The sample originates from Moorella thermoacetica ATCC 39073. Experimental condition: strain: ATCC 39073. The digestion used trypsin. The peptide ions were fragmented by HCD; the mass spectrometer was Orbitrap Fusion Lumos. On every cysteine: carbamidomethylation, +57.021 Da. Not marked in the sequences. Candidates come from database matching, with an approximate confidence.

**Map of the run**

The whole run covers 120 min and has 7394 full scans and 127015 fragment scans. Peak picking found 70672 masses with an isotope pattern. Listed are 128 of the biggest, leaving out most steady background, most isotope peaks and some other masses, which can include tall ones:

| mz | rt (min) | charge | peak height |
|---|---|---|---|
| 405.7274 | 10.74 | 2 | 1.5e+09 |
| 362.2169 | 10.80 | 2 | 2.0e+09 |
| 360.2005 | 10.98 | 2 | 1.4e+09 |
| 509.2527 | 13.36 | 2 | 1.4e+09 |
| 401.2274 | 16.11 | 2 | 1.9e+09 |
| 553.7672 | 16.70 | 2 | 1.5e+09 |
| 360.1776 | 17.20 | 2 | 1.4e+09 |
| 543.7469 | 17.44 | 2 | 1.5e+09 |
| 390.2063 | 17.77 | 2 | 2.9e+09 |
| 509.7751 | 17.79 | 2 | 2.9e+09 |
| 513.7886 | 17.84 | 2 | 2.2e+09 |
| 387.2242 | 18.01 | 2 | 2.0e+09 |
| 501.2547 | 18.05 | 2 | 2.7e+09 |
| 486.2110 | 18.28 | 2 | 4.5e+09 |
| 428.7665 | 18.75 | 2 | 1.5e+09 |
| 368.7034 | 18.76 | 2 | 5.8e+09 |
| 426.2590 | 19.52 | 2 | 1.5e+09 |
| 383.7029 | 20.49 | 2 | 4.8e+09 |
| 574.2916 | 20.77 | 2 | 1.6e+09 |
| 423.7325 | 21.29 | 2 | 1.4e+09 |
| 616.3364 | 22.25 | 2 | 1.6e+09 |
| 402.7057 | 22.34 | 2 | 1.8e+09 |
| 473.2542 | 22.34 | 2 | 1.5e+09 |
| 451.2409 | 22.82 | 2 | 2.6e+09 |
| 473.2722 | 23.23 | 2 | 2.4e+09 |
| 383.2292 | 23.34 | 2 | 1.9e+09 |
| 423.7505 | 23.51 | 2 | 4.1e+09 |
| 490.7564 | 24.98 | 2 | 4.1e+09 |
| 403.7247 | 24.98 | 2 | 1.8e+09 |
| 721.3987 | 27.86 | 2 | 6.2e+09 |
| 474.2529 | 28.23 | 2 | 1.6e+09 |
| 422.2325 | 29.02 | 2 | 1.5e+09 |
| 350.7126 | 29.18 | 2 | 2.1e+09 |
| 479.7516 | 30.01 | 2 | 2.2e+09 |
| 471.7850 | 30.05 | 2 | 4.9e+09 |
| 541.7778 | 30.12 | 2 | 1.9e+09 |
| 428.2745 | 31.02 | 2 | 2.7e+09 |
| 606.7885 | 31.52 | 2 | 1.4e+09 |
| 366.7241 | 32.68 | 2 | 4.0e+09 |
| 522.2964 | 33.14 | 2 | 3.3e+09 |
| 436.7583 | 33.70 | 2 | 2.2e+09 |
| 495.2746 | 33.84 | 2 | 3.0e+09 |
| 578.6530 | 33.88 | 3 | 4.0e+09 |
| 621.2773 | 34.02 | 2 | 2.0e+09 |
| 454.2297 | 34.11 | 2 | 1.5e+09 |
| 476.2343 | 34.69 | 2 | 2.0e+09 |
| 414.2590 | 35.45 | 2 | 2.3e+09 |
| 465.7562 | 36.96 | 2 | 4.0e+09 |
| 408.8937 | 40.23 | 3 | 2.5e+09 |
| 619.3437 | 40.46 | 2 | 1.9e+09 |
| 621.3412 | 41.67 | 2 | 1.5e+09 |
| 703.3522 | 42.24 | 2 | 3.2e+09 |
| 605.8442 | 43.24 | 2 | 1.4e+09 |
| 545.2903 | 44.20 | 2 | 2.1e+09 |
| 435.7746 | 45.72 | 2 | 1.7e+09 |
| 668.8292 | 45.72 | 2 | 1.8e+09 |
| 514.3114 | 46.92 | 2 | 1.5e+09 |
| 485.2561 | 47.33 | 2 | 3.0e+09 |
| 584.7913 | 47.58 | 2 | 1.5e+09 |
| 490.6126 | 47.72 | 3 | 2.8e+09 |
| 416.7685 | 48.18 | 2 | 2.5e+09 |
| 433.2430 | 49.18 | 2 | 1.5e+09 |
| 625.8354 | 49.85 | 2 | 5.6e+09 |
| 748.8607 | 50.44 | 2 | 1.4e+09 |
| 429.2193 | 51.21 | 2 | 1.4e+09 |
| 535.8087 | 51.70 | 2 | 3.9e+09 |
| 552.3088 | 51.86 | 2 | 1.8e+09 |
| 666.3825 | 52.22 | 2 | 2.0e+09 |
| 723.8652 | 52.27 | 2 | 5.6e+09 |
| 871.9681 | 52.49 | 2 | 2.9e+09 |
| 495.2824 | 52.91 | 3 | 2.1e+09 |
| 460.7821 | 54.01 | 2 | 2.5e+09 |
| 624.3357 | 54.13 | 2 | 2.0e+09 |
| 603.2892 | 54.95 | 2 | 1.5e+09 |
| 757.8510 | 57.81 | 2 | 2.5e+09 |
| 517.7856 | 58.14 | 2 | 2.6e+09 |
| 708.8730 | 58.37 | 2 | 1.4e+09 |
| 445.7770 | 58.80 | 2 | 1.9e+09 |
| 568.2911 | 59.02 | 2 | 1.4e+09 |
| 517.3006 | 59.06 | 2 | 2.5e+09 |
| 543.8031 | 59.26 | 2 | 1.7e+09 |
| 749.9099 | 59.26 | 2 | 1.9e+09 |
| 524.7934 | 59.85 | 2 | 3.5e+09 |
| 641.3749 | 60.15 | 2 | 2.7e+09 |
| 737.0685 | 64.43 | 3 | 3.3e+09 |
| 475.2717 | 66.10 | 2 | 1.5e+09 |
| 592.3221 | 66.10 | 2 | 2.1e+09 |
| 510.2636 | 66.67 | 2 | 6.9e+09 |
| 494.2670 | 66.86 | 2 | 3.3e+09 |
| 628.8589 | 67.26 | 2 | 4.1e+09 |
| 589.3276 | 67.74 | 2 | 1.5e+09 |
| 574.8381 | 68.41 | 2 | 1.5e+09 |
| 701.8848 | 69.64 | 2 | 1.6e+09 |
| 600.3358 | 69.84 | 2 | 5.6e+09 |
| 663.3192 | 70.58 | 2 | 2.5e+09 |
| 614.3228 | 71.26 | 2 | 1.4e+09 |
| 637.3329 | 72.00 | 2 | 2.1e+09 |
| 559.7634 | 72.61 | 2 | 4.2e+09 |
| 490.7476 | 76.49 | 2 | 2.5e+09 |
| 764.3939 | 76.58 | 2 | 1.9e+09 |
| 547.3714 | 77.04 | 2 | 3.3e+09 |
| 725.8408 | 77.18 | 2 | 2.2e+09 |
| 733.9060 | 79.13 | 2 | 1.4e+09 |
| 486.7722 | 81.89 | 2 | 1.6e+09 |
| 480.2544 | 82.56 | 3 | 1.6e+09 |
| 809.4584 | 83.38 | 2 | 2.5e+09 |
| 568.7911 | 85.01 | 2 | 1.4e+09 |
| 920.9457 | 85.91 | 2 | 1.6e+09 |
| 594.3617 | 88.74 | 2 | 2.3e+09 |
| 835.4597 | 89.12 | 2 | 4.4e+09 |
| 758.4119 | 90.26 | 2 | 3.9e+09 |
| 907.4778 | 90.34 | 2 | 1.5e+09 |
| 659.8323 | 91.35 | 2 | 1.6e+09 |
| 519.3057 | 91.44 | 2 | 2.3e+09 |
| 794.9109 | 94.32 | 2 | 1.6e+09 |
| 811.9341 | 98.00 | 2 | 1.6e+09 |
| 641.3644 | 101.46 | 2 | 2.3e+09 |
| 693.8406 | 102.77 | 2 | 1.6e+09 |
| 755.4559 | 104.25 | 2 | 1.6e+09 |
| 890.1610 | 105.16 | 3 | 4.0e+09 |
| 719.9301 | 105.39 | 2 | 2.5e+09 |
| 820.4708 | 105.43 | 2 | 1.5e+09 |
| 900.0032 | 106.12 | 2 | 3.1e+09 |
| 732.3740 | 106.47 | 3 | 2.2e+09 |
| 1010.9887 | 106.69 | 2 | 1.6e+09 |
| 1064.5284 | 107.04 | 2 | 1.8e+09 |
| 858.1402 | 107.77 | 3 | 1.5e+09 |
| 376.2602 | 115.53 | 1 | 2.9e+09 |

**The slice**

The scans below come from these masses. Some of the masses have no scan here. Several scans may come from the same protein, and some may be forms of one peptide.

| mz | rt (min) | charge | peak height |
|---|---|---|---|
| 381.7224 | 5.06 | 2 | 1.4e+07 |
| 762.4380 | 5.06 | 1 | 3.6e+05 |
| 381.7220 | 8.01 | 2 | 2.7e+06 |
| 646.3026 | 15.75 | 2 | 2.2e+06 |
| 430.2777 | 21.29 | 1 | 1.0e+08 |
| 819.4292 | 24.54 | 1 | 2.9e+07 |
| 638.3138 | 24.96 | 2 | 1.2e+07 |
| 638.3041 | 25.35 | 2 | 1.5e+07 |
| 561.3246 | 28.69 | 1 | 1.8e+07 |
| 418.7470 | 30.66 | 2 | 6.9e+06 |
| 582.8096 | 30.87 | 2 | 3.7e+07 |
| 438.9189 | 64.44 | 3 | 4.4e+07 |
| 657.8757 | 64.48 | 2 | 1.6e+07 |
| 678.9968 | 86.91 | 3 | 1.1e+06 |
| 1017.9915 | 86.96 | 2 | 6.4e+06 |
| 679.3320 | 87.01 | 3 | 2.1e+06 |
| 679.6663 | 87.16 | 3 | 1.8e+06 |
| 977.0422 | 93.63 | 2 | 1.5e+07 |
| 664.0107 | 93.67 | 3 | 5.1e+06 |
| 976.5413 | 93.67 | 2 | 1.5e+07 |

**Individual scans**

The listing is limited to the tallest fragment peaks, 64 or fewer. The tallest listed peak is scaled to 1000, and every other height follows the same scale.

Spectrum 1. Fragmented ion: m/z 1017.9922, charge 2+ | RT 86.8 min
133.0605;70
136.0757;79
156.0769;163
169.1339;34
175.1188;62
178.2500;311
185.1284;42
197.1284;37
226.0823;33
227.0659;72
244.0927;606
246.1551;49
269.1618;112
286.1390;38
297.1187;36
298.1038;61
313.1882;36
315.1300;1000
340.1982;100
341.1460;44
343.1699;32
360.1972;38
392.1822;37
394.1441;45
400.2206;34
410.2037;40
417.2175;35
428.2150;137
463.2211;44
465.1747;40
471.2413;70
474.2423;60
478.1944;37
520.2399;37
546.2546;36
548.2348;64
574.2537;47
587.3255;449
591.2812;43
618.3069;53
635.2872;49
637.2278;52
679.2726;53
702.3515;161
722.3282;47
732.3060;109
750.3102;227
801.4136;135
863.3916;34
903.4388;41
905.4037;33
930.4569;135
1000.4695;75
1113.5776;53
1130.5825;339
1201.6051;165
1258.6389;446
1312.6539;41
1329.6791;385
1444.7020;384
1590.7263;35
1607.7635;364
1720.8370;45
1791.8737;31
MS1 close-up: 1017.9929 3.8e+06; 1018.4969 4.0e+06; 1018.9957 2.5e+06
Suggested sequence: DQALYDAGALSEVDLNNAR (99%)
Matched peaks:
| m/z | ion |
|---|---|
| 175.1188 | y1 |
| 246.1551 | y2 |
| 360.1972 | y3 |
| 474.2423 | y4 |
| 587.3255 | y5 |
| 702.3515 | y6 |
| 801.4136 | y7 |
| 930.4569 | y8 |
| 1130.5825 | y10 |
| 1201.6051 | y11 |
| 1258.6389 | y12 |
| 1329.6791 | y13 |
| 1444.7020 | y14 |
| 1607.7635 | y15 |
| 1720.8370 | y16 |
| 1791.8737 | y17 |
| 244.0927 | b2 |
| 315.1300 | b3 |
| 428.2150 | b4 |
| 591.2812 | b5 |
| 905.4037 | b9 |
| 343.1699 | y3-NH3 |
| 1312.6539 | y13-NH3 |
| 1590.7263 | y15-NH3 |
| 226.0823 | b2-H2O |
| 227.0659 | b2-NH3 |
| 297.1187 | b3-H2O |
| 298.1038 | b3-NH3 |
| 410.2037 | b4-H2O |
| 574.2537 | b5-NH3 |
| 1000.4695 | b10-H2O |
| 400.2206 | a4 |
| 185.1284 | internal-AL |
| 313.1882 | internal-QAL |
| 392.1822 | internal-LYD |
| 463.2211 | internal-ALYD |
| 136.0757 | imm Y |

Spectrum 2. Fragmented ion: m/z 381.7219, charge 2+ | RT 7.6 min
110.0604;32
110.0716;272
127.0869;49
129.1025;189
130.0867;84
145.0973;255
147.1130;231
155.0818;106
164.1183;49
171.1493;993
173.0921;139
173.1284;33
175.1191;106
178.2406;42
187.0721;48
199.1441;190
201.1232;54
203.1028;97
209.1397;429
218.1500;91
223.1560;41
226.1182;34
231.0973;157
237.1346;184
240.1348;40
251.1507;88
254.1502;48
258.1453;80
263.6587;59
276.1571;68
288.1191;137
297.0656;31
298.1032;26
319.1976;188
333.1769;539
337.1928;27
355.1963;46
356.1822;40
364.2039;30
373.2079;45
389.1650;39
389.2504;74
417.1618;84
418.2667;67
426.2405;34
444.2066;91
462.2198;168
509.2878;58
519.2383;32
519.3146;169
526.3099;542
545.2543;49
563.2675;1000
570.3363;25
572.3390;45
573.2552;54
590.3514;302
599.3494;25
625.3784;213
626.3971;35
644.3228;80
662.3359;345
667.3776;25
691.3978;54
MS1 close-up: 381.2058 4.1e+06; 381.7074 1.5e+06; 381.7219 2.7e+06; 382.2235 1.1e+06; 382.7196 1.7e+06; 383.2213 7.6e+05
Suggested sequence: ATATVTAK (99%)
Matched peaks:
| m/z | ion |
|---|---|
| 147.1130 | y1 |
| 218.1500 | y2 |
| 319.1976 | y3 |
| 418.2667 | y4 |
| 519.3146 | y5 |
| 590.3514 | y6 |
| 691.3978 | y7 |
| 173.0921 | b2 |
| 129.1025 | y1-H2O |
| 130.0867 | y1-NH3 |
| 201.1232 | y2-NH3 |
| 572.3390 | y6-H2O |
| 155.0818 | b2-H2O |
| 226.1182 | b3-H2O |
| 145.0973 | a2 |
| 373.2079 | prec-NH3²⁺ |

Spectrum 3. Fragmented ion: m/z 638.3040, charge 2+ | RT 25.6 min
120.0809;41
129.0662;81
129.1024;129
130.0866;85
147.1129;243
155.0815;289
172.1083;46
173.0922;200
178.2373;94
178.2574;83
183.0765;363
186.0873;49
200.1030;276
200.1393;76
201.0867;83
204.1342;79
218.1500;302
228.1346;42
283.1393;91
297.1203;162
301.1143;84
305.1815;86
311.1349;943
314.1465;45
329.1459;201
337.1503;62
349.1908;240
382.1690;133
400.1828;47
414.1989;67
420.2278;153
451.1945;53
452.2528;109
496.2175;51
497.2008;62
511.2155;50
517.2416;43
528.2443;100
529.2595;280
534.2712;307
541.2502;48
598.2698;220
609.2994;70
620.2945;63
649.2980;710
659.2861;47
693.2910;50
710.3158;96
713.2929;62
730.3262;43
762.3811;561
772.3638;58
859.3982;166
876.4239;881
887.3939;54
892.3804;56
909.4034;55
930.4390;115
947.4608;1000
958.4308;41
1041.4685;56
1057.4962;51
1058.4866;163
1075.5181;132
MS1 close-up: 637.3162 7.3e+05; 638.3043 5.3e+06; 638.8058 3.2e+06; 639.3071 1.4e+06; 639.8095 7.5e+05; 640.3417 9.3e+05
Suggested sequence: EAQANLDNAMAK (99%)
Matched peaks:
| m/z | ion |
|---|---|
| 147.1129 | y1 |
| 218.1500 | y2 |
| 349.1908 | y3 |
| 420.2278 | y4 |
| 534.2712 | y5 |
| 649.2980 | y6 |
| 762.3811 | y7 |
| 876.4239 | y8 |
| 947.4608 | y9 |
| 1075.5181 | y10 |
| 201.0867 | b2 |
| 329.1459 | b3 |
| 400.1828 | b4 |
| 129.1024 | y1-H2O |
| 130.0866 | y1-NH3 |
| 200.1393 | y2-H2O |
| 517.2416 | y5-NH3 |
| 859.3982 | y8-NH3 |
| 930.4390 | y9-NH3 |
| 1058.4866 | y10-NH3 |
| 529.2595 | y10-H2O²⁺ |
| 183.0765 | b2-H2O |
| 311.1349 | b3-H2O |
| 382.1690 | b4-H2O |
| 496.2175 | b5-H2O |
| 497.2008 | b5-NH3 |
| 609.2994 | b6-H2O |
| 909.4034 | b9-H2O |
| 173.0922 | a2 |
| 172.1083 | internal-AQ-CO |
| 186.0873 | internal-AN |
| 200.1030 | internal-AQ |
| 228.1346 | internal-NL |
| 301.1143 | internal-DNA |
| 314.1465 | internal-QAN |
| 414.1989 | internal-ANLD |

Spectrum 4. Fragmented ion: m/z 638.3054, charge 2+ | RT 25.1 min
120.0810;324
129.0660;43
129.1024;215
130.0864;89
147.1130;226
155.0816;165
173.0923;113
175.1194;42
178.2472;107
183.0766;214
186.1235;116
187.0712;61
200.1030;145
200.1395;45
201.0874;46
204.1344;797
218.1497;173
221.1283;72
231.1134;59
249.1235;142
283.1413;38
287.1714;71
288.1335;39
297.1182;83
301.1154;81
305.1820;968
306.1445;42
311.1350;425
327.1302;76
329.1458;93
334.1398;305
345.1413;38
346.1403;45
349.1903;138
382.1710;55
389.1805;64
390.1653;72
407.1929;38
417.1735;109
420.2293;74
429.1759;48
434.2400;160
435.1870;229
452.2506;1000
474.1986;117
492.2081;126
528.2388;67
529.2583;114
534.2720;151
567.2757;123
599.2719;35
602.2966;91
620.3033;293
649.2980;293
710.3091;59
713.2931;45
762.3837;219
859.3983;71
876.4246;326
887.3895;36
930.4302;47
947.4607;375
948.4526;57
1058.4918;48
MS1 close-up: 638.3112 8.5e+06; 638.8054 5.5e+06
The same precursor as scan 3 and at about the same time. The peaks in common include that scan's y2, y3, y4, y5, y6, y7, y8 and y9.
Suggested sequence: EAQANLDNAMAK (99%)
Matched peaks:
| m/z | ion |
|---|---|
| 147.1130 | y1 |
| 218.1497 | y2 |
| 349.1903 | y3 |
| 420.2293 | y4 |
| 534.2720 | y5 |
| 649.2980 | y6 |
| 762.3837 | y7 |
| 876.4246 | y8 |
| 947.4607 | y9 |
| 201.0874 | b2 |
| 329.1458 | b3 |
| 129.1024 | y1-H2O |
| 130.0864 | y1-NH3 |
| 200.1395 | y2-H2O |
| 859.3983 | y8-NH3 |
| 930.4302 | y9-NH3 |
| 1058.4918 | y10-NH3 |
| 529.2583 | y10-H2O²⁺ |
| 183.0766 | b2-H2O |
| 311.1350 | b3-H2O |
| 382.1710 | b4-H2O |
| 173.0923 | a2 |
| 301.1154 | internal-DNA |

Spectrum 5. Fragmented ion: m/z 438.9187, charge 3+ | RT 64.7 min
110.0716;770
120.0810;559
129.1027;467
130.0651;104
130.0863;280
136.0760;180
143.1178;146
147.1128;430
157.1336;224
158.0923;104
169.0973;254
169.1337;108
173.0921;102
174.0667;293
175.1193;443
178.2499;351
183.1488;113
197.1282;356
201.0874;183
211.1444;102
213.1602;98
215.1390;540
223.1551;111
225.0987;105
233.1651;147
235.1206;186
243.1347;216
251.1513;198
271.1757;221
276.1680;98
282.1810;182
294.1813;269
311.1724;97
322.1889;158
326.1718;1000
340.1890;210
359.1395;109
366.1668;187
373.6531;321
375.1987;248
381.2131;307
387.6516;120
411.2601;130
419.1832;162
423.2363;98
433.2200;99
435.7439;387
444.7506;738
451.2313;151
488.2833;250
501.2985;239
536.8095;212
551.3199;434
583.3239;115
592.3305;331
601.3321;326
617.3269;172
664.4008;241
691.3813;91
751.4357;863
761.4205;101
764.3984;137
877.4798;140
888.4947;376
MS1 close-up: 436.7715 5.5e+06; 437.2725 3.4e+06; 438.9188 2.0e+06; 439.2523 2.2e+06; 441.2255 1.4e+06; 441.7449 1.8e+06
Suggested sequence: IEALHSIGLSFK (99%)
Matched peaks:
| m/z | ion |
|---|---|
| 147.1128 | y1 |
| 294.1813 | y2 |
| 381.2131 | y3 |
| 551.3199 | y5 |
| 664.4008 | y6 |
| 751.4357 | y7 |
| 888.4947 | y8 |
| 444.7506 | y8²⁺ |
| 536.8095 | y10²⁺ |
| 601.3321 | y11²⁺ |
| 243.1347 | b2 |
| 129.1027 | y1-H2O |
| 130.0863 | y1-NH3 |
| 435.7439 | y8-H2O²⁺ |
| 592.3305 | y11-H2O²⁺ |
| 215.1390 | a2 |
| 173.0921 | internal-EA-CO |
| 201.0874 | internal-EA |
| 223.1551 | internal-LH-CO |
| 225.0987 | internal-HS |
| 251.1513 | internal-LH |
| 322.1889 | internal-ALH |
| 451.2313 | internal-EALH |
| 110.0716 | imm H |
| 120.0810 | imm F |

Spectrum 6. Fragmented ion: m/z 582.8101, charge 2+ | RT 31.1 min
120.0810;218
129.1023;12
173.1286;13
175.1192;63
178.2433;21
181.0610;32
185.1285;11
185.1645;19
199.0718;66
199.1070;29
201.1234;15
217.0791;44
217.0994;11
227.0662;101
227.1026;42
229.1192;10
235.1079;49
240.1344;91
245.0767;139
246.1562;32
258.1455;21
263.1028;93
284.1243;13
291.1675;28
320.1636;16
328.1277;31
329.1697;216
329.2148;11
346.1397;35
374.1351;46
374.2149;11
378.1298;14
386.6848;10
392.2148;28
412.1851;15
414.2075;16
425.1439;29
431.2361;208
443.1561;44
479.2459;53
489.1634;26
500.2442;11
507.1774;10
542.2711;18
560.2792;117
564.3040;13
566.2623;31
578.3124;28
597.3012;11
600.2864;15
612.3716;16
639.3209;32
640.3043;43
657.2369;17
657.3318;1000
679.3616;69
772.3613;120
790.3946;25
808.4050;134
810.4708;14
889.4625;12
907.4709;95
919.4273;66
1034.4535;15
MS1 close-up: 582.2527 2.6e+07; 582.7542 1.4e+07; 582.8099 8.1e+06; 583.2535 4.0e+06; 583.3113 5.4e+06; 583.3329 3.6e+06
Suggested sequence: GSIVETVSTSGK (90%)
Matched peaks:
| m/z | ion |
|---|---|
| 291.1675 | y3 |
| 392.2148 | y4 |
| 479.2459 | y5 |
| 578.3124 | y6 |
| 679.3616 | y7 |
| 808.4050 | y8 |
| 907.4709 | y9 |
| 258.1455 | b3 |
| 129.1023 | y1-H2O |
| 790.3946 | y8-H2O |
| 889.4625 | y9-H2O |
| 240.1344 | b3-H2O |
Likely interfering peptide: EDFDPEGQAR (2+), giving y1 175.1192, b2 245.0767, y2 246.1562, y3 374.2149, y4 431.2361, y5 560.2792, y6 657.3318, y7 772.3613, y8 919.4273, y9 1034.4535

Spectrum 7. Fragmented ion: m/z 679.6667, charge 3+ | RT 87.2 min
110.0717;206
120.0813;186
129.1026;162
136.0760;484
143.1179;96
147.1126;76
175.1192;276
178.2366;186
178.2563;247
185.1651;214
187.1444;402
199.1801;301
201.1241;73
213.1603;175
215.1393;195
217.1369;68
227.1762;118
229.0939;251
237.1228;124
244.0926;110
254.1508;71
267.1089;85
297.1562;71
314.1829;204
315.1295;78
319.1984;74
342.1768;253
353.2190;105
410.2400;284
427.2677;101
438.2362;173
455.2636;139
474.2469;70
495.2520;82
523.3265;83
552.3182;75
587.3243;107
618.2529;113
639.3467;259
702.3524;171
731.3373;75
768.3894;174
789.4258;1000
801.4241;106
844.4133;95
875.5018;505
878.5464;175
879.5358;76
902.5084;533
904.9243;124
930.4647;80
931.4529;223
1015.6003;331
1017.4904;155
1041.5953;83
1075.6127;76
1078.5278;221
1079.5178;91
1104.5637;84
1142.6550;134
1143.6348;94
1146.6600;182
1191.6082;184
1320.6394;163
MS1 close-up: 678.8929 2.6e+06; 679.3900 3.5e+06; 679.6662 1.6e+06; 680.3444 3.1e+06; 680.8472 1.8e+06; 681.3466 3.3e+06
Suggested sequence: DQALYDAGALSEVDLNNAR isolated at M+2 (90%)
Matched peaks:
| m/z | ion |
|---|---|
| 175.1192 | y1 |
| 474.2469 | y4 |
| 587.3243 | y5 |
| 702.3524 | y6 |
| 801.4241 | y7 |
| 930.4647 | y8 |
| 1017.4904 | y9 |
| 244.0926 | b2 |
| 315.1295 | b3 |
| 136.0760 | imm Y |

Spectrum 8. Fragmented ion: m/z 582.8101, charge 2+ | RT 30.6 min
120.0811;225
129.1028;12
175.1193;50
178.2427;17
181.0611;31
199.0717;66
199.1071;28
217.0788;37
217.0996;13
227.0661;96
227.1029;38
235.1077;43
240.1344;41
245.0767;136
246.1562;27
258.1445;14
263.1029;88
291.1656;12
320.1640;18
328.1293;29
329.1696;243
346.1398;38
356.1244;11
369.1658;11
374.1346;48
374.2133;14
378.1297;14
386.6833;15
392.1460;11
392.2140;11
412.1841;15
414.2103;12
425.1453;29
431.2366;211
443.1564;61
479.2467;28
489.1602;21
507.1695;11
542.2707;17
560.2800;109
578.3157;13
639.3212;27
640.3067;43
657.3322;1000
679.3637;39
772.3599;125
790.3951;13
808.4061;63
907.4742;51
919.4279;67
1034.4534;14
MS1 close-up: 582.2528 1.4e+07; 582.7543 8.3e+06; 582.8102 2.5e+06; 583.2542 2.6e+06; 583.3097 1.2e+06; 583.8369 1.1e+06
Same precursor as scan 6 and at about the same time. The peaks in common include scan 6's b3, y3, y4, y5, y6, y7, y8 and y9.
Suggested sequence: GSIVETVSTSGK (90%)
Matched peaks:
| m/z | ion |
|---|---|
| 291.1656 | y3 |
| 392.2140 | y4 |
| 479.2467 | y5 |
| 578.3157 | y6 |
| 679.3637 | y7 |
| 808.4061 | y8 |
| 907.4742 | y9 |
| 258.1445 | b3 |
| 129.1028 | y1-H2O |
| 790.3951 | y8-H2O |
| 240.1344 | b3-H2O |
Likely interfering peptide: EDFDPEGQAR (2+), giving y1 175.1193, b2 245.0767, y2 246.1562, y3 374.2133, b3 392.1460, y4 431.2366, b4 507.1695, y5 560.2800, y6 657.3322, y7 772.3599, y8 919.4279, y9 1034.4534

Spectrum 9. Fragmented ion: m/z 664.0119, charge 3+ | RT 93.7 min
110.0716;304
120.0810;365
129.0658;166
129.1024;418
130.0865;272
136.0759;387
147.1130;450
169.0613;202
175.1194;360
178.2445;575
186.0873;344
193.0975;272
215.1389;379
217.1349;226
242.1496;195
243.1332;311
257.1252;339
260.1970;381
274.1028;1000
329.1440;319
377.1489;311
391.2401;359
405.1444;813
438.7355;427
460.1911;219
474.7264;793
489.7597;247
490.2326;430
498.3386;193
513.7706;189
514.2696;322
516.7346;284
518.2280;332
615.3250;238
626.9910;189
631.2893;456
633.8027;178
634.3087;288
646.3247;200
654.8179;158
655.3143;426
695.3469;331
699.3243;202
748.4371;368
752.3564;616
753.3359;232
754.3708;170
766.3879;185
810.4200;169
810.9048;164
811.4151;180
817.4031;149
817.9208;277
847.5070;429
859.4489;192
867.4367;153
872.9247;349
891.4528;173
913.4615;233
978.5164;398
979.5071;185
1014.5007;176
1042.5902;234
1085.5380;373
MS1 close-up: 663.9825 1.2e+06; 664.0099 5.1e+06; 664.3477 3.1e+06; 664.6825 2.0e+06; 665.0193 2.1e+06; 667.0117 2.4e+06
Suggested sequence: AGQLLALQDPTDLELQVK, carrying a calcium ion in place of two protons (+37.947 Da) at an undetermined site (40%)
Matched peaks:
| m/z | ion |
|---|---|
| 147.1130 | y1 |
| 1042.5902 | y9 |
| 754.3708 | y13²⁺ |
| 810.9048 | y14²⁺ |
| 129.0658 | b2 |
| 257.1252 | b3 |
| 129.1024 | y1-H2O |
| 130.0865 | y1-NH3 |

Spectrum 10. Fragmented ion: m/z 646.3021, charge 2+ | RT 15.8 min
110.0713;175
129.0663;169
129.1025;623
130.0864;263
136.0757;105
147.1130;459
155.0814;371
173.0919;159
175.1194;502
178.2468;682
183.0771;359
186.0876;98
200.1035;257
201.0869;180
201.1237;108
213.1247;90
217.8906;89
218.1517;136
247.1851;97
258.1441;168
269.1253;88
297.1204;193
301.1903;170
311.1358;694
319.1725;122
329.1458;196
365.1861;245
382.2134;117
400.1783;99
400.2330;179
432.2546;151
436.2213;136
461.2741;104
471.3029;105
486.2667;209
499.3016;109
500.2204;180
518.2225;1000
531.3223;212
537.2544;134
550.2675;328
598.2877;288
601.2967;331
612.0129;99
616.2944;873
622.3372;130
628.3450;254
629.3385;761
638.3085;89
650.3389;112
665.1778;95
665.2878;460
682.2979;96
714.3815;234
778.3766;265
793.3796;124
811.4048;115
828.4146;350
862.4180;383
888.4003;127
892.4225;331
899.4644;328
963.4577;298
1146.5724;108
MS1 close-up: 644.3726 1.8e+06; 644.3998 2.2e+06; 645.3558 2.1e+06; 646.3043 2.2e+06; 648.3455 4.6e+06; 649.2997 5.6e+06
Compared with scan 4, the neutral mass is about 15.99 Da heavier. Shared peaks include that scan's b2, b3, y1 and y2. Moved by the same mass: that scan's y3 to 365.1861, y4 to 436.2213, y5 to 550.2675, y6 to 665.2878, y7 to 778.3766.
Suggested sequence: EAQANLDNAM[Oxidation]AK (99%)
Matched peaks:
| m/z | ion |
|---|---|
| 147.1130 | y1 |
| 218.1517 | y2 |
| 365.1861 | y3 |
| 436.2213 | y4 |
| 550.2675 | y5 |
| 665.2878 | y6 |
| 778.3766 | y7 |
| 892.4225 | y8 |
| 963.4577 | y9 |
| 201.0869 | b2 |
| 329.1458 | b3 |
| 400.1783 | b4 |
| 129.1025 | y1-H2O |
| 130.0864 | y1-NH3 |
| 201.1237 | y2-NH3 |
| 486.2667 | y5-CH4SO |
| 601.2967 | y6-CH4SO |
| 714.3815 | y7-CH4SO |
| 899.4644 | y9-CH4SO |
| 537.2544 | y10-H2O²⁺ |
| 183.0771 | b2-H2O |
| 311.1358 | b3-H2O |
| 173.0919 | a2 |

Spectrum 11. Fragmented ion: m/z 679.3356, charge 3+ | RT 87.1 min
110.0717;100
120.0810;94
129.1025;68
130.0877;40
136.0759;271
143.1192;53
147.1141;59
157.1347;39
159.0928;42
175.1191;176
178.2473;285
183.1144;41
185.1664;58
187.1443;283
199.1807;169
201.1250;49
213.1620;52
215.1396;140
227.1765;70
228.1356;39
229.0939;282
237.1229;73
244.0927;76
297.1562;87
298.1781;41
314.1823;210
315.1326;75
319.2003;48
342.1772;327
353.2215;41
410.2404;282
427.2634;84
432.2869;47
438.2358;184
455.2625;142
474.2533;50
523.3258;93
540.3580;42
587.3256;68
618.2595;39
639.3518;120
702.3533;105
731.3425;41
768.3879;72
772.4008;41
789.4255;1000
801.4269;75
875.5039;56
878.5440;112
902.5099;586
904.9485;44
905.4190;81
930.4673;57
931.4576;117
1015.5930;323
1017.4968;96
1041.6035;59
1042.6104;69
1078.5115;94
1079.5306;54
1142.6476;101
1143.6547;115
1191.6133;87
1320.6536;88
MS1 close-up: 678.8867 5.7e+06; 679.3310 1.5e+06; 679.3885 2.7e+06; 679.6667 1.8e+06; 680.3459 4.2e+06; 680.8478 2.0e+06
Suggested sequence: DQALYDAGALSEVDLNNAR isolated at M+1 (90%)
Matched peaks:
| m/z | ion |
|---|---|
| 175.1191 | y1 |
| 587.3256 | y5 |
| 702.3533 | y6 |
| 801.4269 | y7 |
| 930.4673 | y8 |
| 1017.4968 | y9 |
| 244.0927 | b2 |
| 315.1326 | b3 |
| 136.0759 | imm Y |

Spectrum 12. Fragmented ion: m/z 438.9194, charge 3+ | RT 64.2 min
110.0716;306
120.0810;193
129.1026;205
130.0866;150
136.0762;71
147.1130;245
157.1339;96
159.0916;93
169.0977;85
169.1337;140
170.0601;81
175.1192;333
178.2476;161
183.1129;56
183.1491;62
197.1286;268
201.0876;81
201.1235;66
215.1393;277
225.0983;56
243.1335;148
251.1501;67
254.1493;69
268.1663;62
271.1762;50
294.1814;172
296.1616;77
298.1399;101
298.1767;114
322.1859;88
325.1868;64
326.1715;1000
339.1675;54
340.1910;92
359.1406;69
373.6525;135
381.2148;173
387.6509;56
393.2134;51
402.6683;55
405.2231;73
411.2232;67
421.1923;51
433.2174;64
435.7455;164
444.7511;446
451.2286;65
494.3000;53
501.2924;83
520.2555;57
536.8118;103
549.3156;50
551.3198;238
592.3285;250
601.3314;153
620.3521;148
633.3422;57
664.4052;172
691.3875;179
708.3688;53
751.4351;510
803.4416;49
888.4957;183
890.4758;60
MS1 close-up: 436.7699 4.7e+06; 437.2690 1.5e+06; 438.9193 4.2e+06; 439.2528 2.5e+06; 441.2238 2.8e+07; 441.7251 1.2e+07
The same precursor as scan 5. The peaks in common include scan 5's y3, y5, y6, y7, y8, y8²⁺, y10²⁺ and y11²⁺.
Suggested sequence: IEALHSIGLSFK (99%)
Matched peaks:
| m/z | ion |
|---|---|
| 147.1130 | y1 |
| 294.1814 | y2 |
| 381.2148 | y3 |
| 494.3000 | y4 |
| 551.3198 | y5 |
| 664.4052 | y6 |
| 751.4351 | y7 |
| 888.4957 | y8 |
| 444.7511 | y8²⁺ |
| 501.2924 | y9²⁺ |
| 536.8118 | y10²⁺ |
| 601.3314 | y11²⁺ |
| 243.1335 | b2 |
| 129.1026 | y1-H2O |
| 130.0866 | y1-NH3 |
| 435.7455 | y8-H2O²⁺ |
| 592.3285 | y11-H2O²⁺ |
| 296.1616 | b3-H2O |
| 633.3422 | b6-H2O |
| 803.4416 | b8-H2O |
| 215.1393 | a2 |
| 183.1129 | internal-SI-H2O |
| 201.0876 | internal-EA |
| 201.1235 | internal-SI |
| 225.0983 | internal-HS |
| 251.1501 | internal-LH |
| 322.1859 | internal-ALH |
| 451.2286 | internal-EALH |
| 110.0716 | imm H |
| 120.0810 | imm F |

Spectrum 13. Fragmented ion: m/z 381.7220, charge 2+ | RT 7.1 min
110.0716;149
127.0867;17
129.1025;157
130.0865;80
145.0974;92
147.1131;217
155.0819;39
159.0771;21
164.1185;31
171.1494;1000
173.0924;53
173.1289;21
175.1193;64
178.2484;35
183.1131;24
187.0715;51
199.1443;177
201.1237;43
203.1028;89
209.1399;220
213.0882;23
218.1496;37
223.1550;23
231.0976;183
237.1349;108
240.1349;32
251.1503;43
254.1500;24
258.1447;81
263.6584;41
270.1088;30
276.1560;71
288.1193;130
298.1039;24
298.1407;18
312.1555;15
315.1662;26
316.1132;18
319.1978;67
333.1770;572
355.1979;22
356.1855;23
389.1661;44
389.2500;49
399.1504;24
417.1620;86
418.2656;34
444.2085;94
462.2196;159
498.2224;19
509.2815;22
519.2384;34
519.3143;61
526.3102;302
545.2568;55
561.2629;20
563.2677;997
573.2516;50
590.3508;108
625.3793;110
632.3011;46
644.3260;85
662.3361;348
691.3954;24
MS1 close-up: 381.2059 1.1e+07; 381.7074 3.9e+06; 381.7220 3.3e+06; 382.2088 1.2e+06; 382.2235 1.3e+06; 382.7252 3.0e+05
The same precursor as scan 2 and at about the same time. The peaks in common include scan 2's b2, y1, y2, y3, y4, y5, y6 and y7.
Suggested sequence: ATATVTAK (90%)
Matched peaks:
| m/z | ion |
|---|---|
| 147.1131 | y1 |
| 218.1496 | y2 |
| 319.1978 | y3 |
| 418.2656 | y4 |
| 519.3143 | y5 |
| 590.3508 | y6 |
| 691.3954 | y7 |
| 173.0924 | b2 |
| 129.1025 | y1-H2O |
| 130.0865 | y1-NH3 |
| 201.1237 | y2-NH3 |
| 155.0819 | b2-H2O |
| 145.0974 | a2 |

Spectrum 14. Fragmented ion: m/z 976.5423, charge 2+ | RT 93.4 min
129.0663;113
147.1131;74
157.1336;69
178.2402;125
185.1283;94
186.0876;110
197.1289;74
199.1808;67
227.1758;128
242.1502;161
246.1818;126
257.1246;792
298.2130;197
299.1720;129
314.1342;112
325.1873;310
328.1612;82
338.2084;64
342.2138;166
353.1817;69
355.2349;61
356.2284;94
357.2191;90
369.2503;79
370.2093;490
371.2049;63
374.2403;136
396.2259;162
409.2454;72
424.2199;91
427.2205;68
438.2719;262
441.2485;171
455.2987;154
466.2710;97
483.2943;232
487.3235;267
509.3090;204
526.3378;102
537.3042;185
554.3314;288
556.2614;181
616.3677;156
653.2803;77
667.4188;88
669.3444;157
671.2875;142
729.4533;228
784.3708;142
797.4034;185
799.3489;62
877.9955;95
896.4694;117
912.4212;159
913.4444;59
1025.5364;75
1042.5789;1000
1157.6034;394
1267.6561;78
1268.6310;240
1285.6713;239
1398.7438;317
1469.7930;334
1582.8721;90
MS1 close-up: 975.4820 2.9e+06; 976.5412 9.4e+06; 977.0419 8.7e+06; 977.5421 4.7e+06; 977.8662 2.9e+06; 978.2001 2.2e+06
Suggested sequence: AGQLLALQDPTDLELQVK (99%)
Matched peaks:
| m/z | ion |
|---|---|
| 147.1131 | y1 |
| 246.1818 | y2 |
| 374.2403 | y3 |
| 487.3235 | y4 |
| 616.3677 | y5 |
| 729.4533 | y6 |
| 1042.5789 | y9 |
| 1157.6034 | y10 |
| 1285.6713 | y11 |
| 1398.7438 | y12 |
| 1469.7930 | y13 |
| 1582.8721 | y14 |
| 129.0663 | b2 |
| 257.1246 | b3 |
| 370.2093 | b4 |
| 483.2943 | b5 |
| 554.3314 | b6 |
| 667.4188 | b7 |
| 356.2284 | y3-H2O |
| 1267.6561 | y11-H2O |
| 1268.6310 | y11-NH3 |
| 353.1817 | b4-NH3 |
| 466.2710 | b5-NH3 |
| 537.3042 | b6-NH3 |
| 342.2138 | a4 |
| 455.2987 | a5 |
| 526.3378 | a6 |
| 157.1336 | internal-LA-CO |
| 185.1283 | internal-LA |
| 186.0876 | internal-GQ |
| 199.1808 | internal-LL-CO |
| 227.1758 | internal-LL |
| 242.1502 | internal-QL |
| 298.2130 | internal-LLA |
| 299.1720 | internal-GQL |
| 314.1342 | internal-DPT |
| 355.2349 | internal-QLL |
| 427.2205 | internal-PTDL |
| 556.2614 | internal-PTDLE |
| 669.3444 | internal-PTDLEL |

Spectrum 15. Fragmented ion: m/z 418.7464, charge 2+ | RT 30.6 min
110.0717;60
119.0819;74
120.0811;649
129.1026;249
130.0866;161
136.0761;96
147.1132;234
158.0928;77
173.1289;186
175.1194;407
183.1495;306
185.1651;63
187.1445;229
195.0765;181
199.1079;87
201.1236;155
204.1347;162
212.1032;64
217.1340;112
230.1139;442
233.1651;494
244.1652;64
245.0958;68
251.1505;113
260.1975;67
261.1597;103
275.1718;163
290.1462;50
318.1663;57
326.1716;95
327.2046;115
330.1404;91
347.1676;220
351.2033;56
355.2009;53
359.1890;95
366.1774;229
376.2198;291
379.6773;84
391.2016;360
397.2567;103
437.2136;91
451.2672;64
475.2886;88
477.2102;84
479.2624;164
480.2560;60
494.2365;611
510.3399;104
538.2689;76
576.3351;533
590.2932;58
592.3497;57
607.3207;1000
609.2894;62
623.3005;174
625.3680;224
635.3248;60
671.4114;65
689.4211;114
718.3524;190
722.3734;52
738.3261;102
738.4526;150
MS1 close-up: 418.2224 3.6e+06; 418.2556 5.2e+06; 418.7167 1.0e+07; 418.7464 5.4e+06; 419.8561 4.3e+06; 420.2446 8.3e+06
Suggested sequence: FLTVTAGK (99%)
Matched peaks:
| m/z | ion |
|---|---|
| 147.1132 | y1 |
| 204.1347 | y2 |
| 275.1718 | y3 |
| 376.2198 | y4 |
| 475.2886 | y5 |
| 576.3351 | y6 |
| 689.4211 | y7 |
| 261.1597 | b2 |
| 129.1026 | y1-H2O |
| 130.0866 | y1-NH3 |
| 359.1890 | y4-NH3 |
| 671.4114 | y7-H2O |
| 233.1651 | a2 |
| 212.1032 | internal-TAG-H2O |
| 230.1139 | internal-TAG |
| 120.0811 | imm F |

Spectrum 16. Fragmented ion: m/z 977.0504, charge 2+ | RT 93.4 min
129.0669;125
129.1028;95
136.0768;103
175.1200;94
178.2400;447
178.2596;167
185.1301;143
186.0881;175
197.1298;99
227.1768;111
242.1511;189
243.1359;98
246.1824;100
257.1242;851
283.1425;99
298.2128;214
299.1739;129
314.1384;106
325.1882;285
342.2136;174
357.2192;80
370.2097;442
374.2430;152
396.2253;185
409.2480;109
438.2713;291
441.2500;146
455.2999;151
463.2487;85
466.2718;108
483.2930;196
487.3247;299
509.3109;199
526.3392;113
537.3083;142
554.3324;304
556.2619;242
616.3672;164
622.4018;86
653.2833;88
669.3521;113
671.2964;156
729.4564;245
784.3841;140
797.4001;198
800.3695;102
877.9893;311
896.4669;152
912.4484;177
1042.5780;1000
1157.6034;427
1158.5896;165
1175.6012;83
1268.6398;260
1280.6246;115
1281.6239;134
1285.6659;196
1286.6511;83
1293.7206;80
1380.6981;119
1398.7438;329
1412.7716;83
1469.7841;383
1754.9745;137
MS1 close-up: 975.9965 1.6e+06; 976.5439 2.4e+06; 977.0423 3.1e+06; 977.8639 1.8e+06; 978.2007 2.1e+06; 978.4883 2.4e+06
Suggested sequence: AGQLLALQDPTDLELQVK isolated at M+1 (90%)
Matched peaks:
| m/z | ion |
|---|---|
| 246.1824 | y2 |
| 374.2430 | y3 |
| 487.3247 | y4 |
| 616.3672 | y5 |
| 729.4564 | y6 |
| 1042.5780 | y9 |
| 1157.6034 | y10 |
| 1285.6659 | y11 |
| 1398.7438 | y12 |
| 1469.7841 | y13 |
| 129.0669 | b2 |
| 257.1242 | b3 |
| 370.2097 | b4 |
| 483.2930 | b5 |
| 554.3324 | b6 |
| 129.1028 | y1-H2O |
| 357.2192 | y3-NH3 |
| 1268.6398 | y11-NH3 |
| 466.2718 | b5-NH3 |
| 537.3083 | b6-NH3 |
| 342.2136 | a4 |
| 455.2999 | a5 |
| 526.3392 | a6 |
| 185.1301 | internal-LA |
| 186.0881 | internal-GQ |
| 227.1768 | internal-LL |
| 242.1511 | internal-QL |
| 243.1359 | internal-LE |
| 298.2128 | internal-LLA |
| 299.1739 | internal-GQL |
| 556.2619 | internal-PTDLE |

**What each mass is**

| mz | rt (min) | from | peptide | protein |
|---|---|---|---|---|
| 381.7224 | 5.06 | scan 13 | ATATVTAK | Secretion protein HlyD (Q2RFZ9) |
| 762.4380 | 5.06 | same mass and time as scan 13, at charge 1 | ATATVTAK | Secretion protein HlyD (Q2RFZ9) |
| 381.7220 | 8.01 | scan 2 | ATATVTAK | Secretion protein HlyD (Q2RFZ9) |
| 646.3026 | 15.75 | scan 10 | EAQANLDNAM[Oxidation]AK | Secretion protein HlyD (Q2RFZ9) |
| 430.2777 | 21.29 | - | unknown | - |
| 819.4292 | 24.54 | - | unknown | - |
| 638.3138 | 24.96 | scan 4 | EAQANLDNAMAK | Secretion protein HlyD (Q2RFZ9) |
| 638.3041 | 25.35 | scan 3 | EAQANLDNAMAK | Secretion protein HlyD (Q2RFZ9) |
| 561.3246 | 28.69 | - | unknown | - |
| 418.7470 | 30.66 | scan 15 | FLTVTAGK | Secretion protein HlyD (Q2RFZ9) |
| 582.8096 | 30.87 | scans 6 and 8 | GSIVETVSTSGK | Secretion protein HlyD (Q2RFZ9) |
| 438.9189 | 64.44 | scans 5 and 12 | IEALHSIGLSFK | Secretion protein HlyD (Q2RFZ9) |
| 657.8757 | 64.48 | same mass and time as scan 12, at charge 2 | IEALHSIGLSFK | Secretion protein HlyD (Q2RFZ9) |
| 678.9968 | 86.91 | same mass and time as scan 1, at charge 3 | DQALYDAGALSEVDLNNAR | Secretion protein HlyD (Q2RFZ9) |
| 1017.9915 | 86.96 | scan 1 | DQALYDAGALSEVDLNNAR | Secretion protein HlyD (Q2RFZ9) |
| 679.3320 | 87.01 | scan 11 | DQALYDAGALSEVDLNNAR isolated at M+1 | Secretion protein HlyD (Q2RFZ9) |
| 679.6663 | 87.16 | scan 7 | DQALYDAGALSEVDLNNAR isolated at M+2 | Secretion protein HlyD (Q2RFZ9) |
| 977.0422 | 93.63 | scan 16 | AGQLLALQDPTDLELQVK isolated at M+1 | Secretion protein HlyD (Q2RFZ9) |
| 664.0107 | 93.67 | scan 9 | AGQLLALQDPTDLELQVK + a calcium ion in place of two protons (+37.947 Da) (site open) (only a guess) | Secretion protein HlyD (Q2RFZ9), if the peptide is right |
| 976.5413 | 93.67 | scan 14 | AGQLLALQDPTDLELQVK | Secretion protein HlyD (Q2RFZ9) |

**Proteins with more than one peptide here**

- Scans 1, 2, 3, 4, 5, 6, 7, 8, 10, 11, 12, 13, 14, 15 and 16: 7 peptides of Secretion protein HlyD (Moth_2355, Q2RFZ9). These scans cover residues 2-9, 47-78, 96-125 and 162-180 of its 509 residues. Scan 9 may belong here too.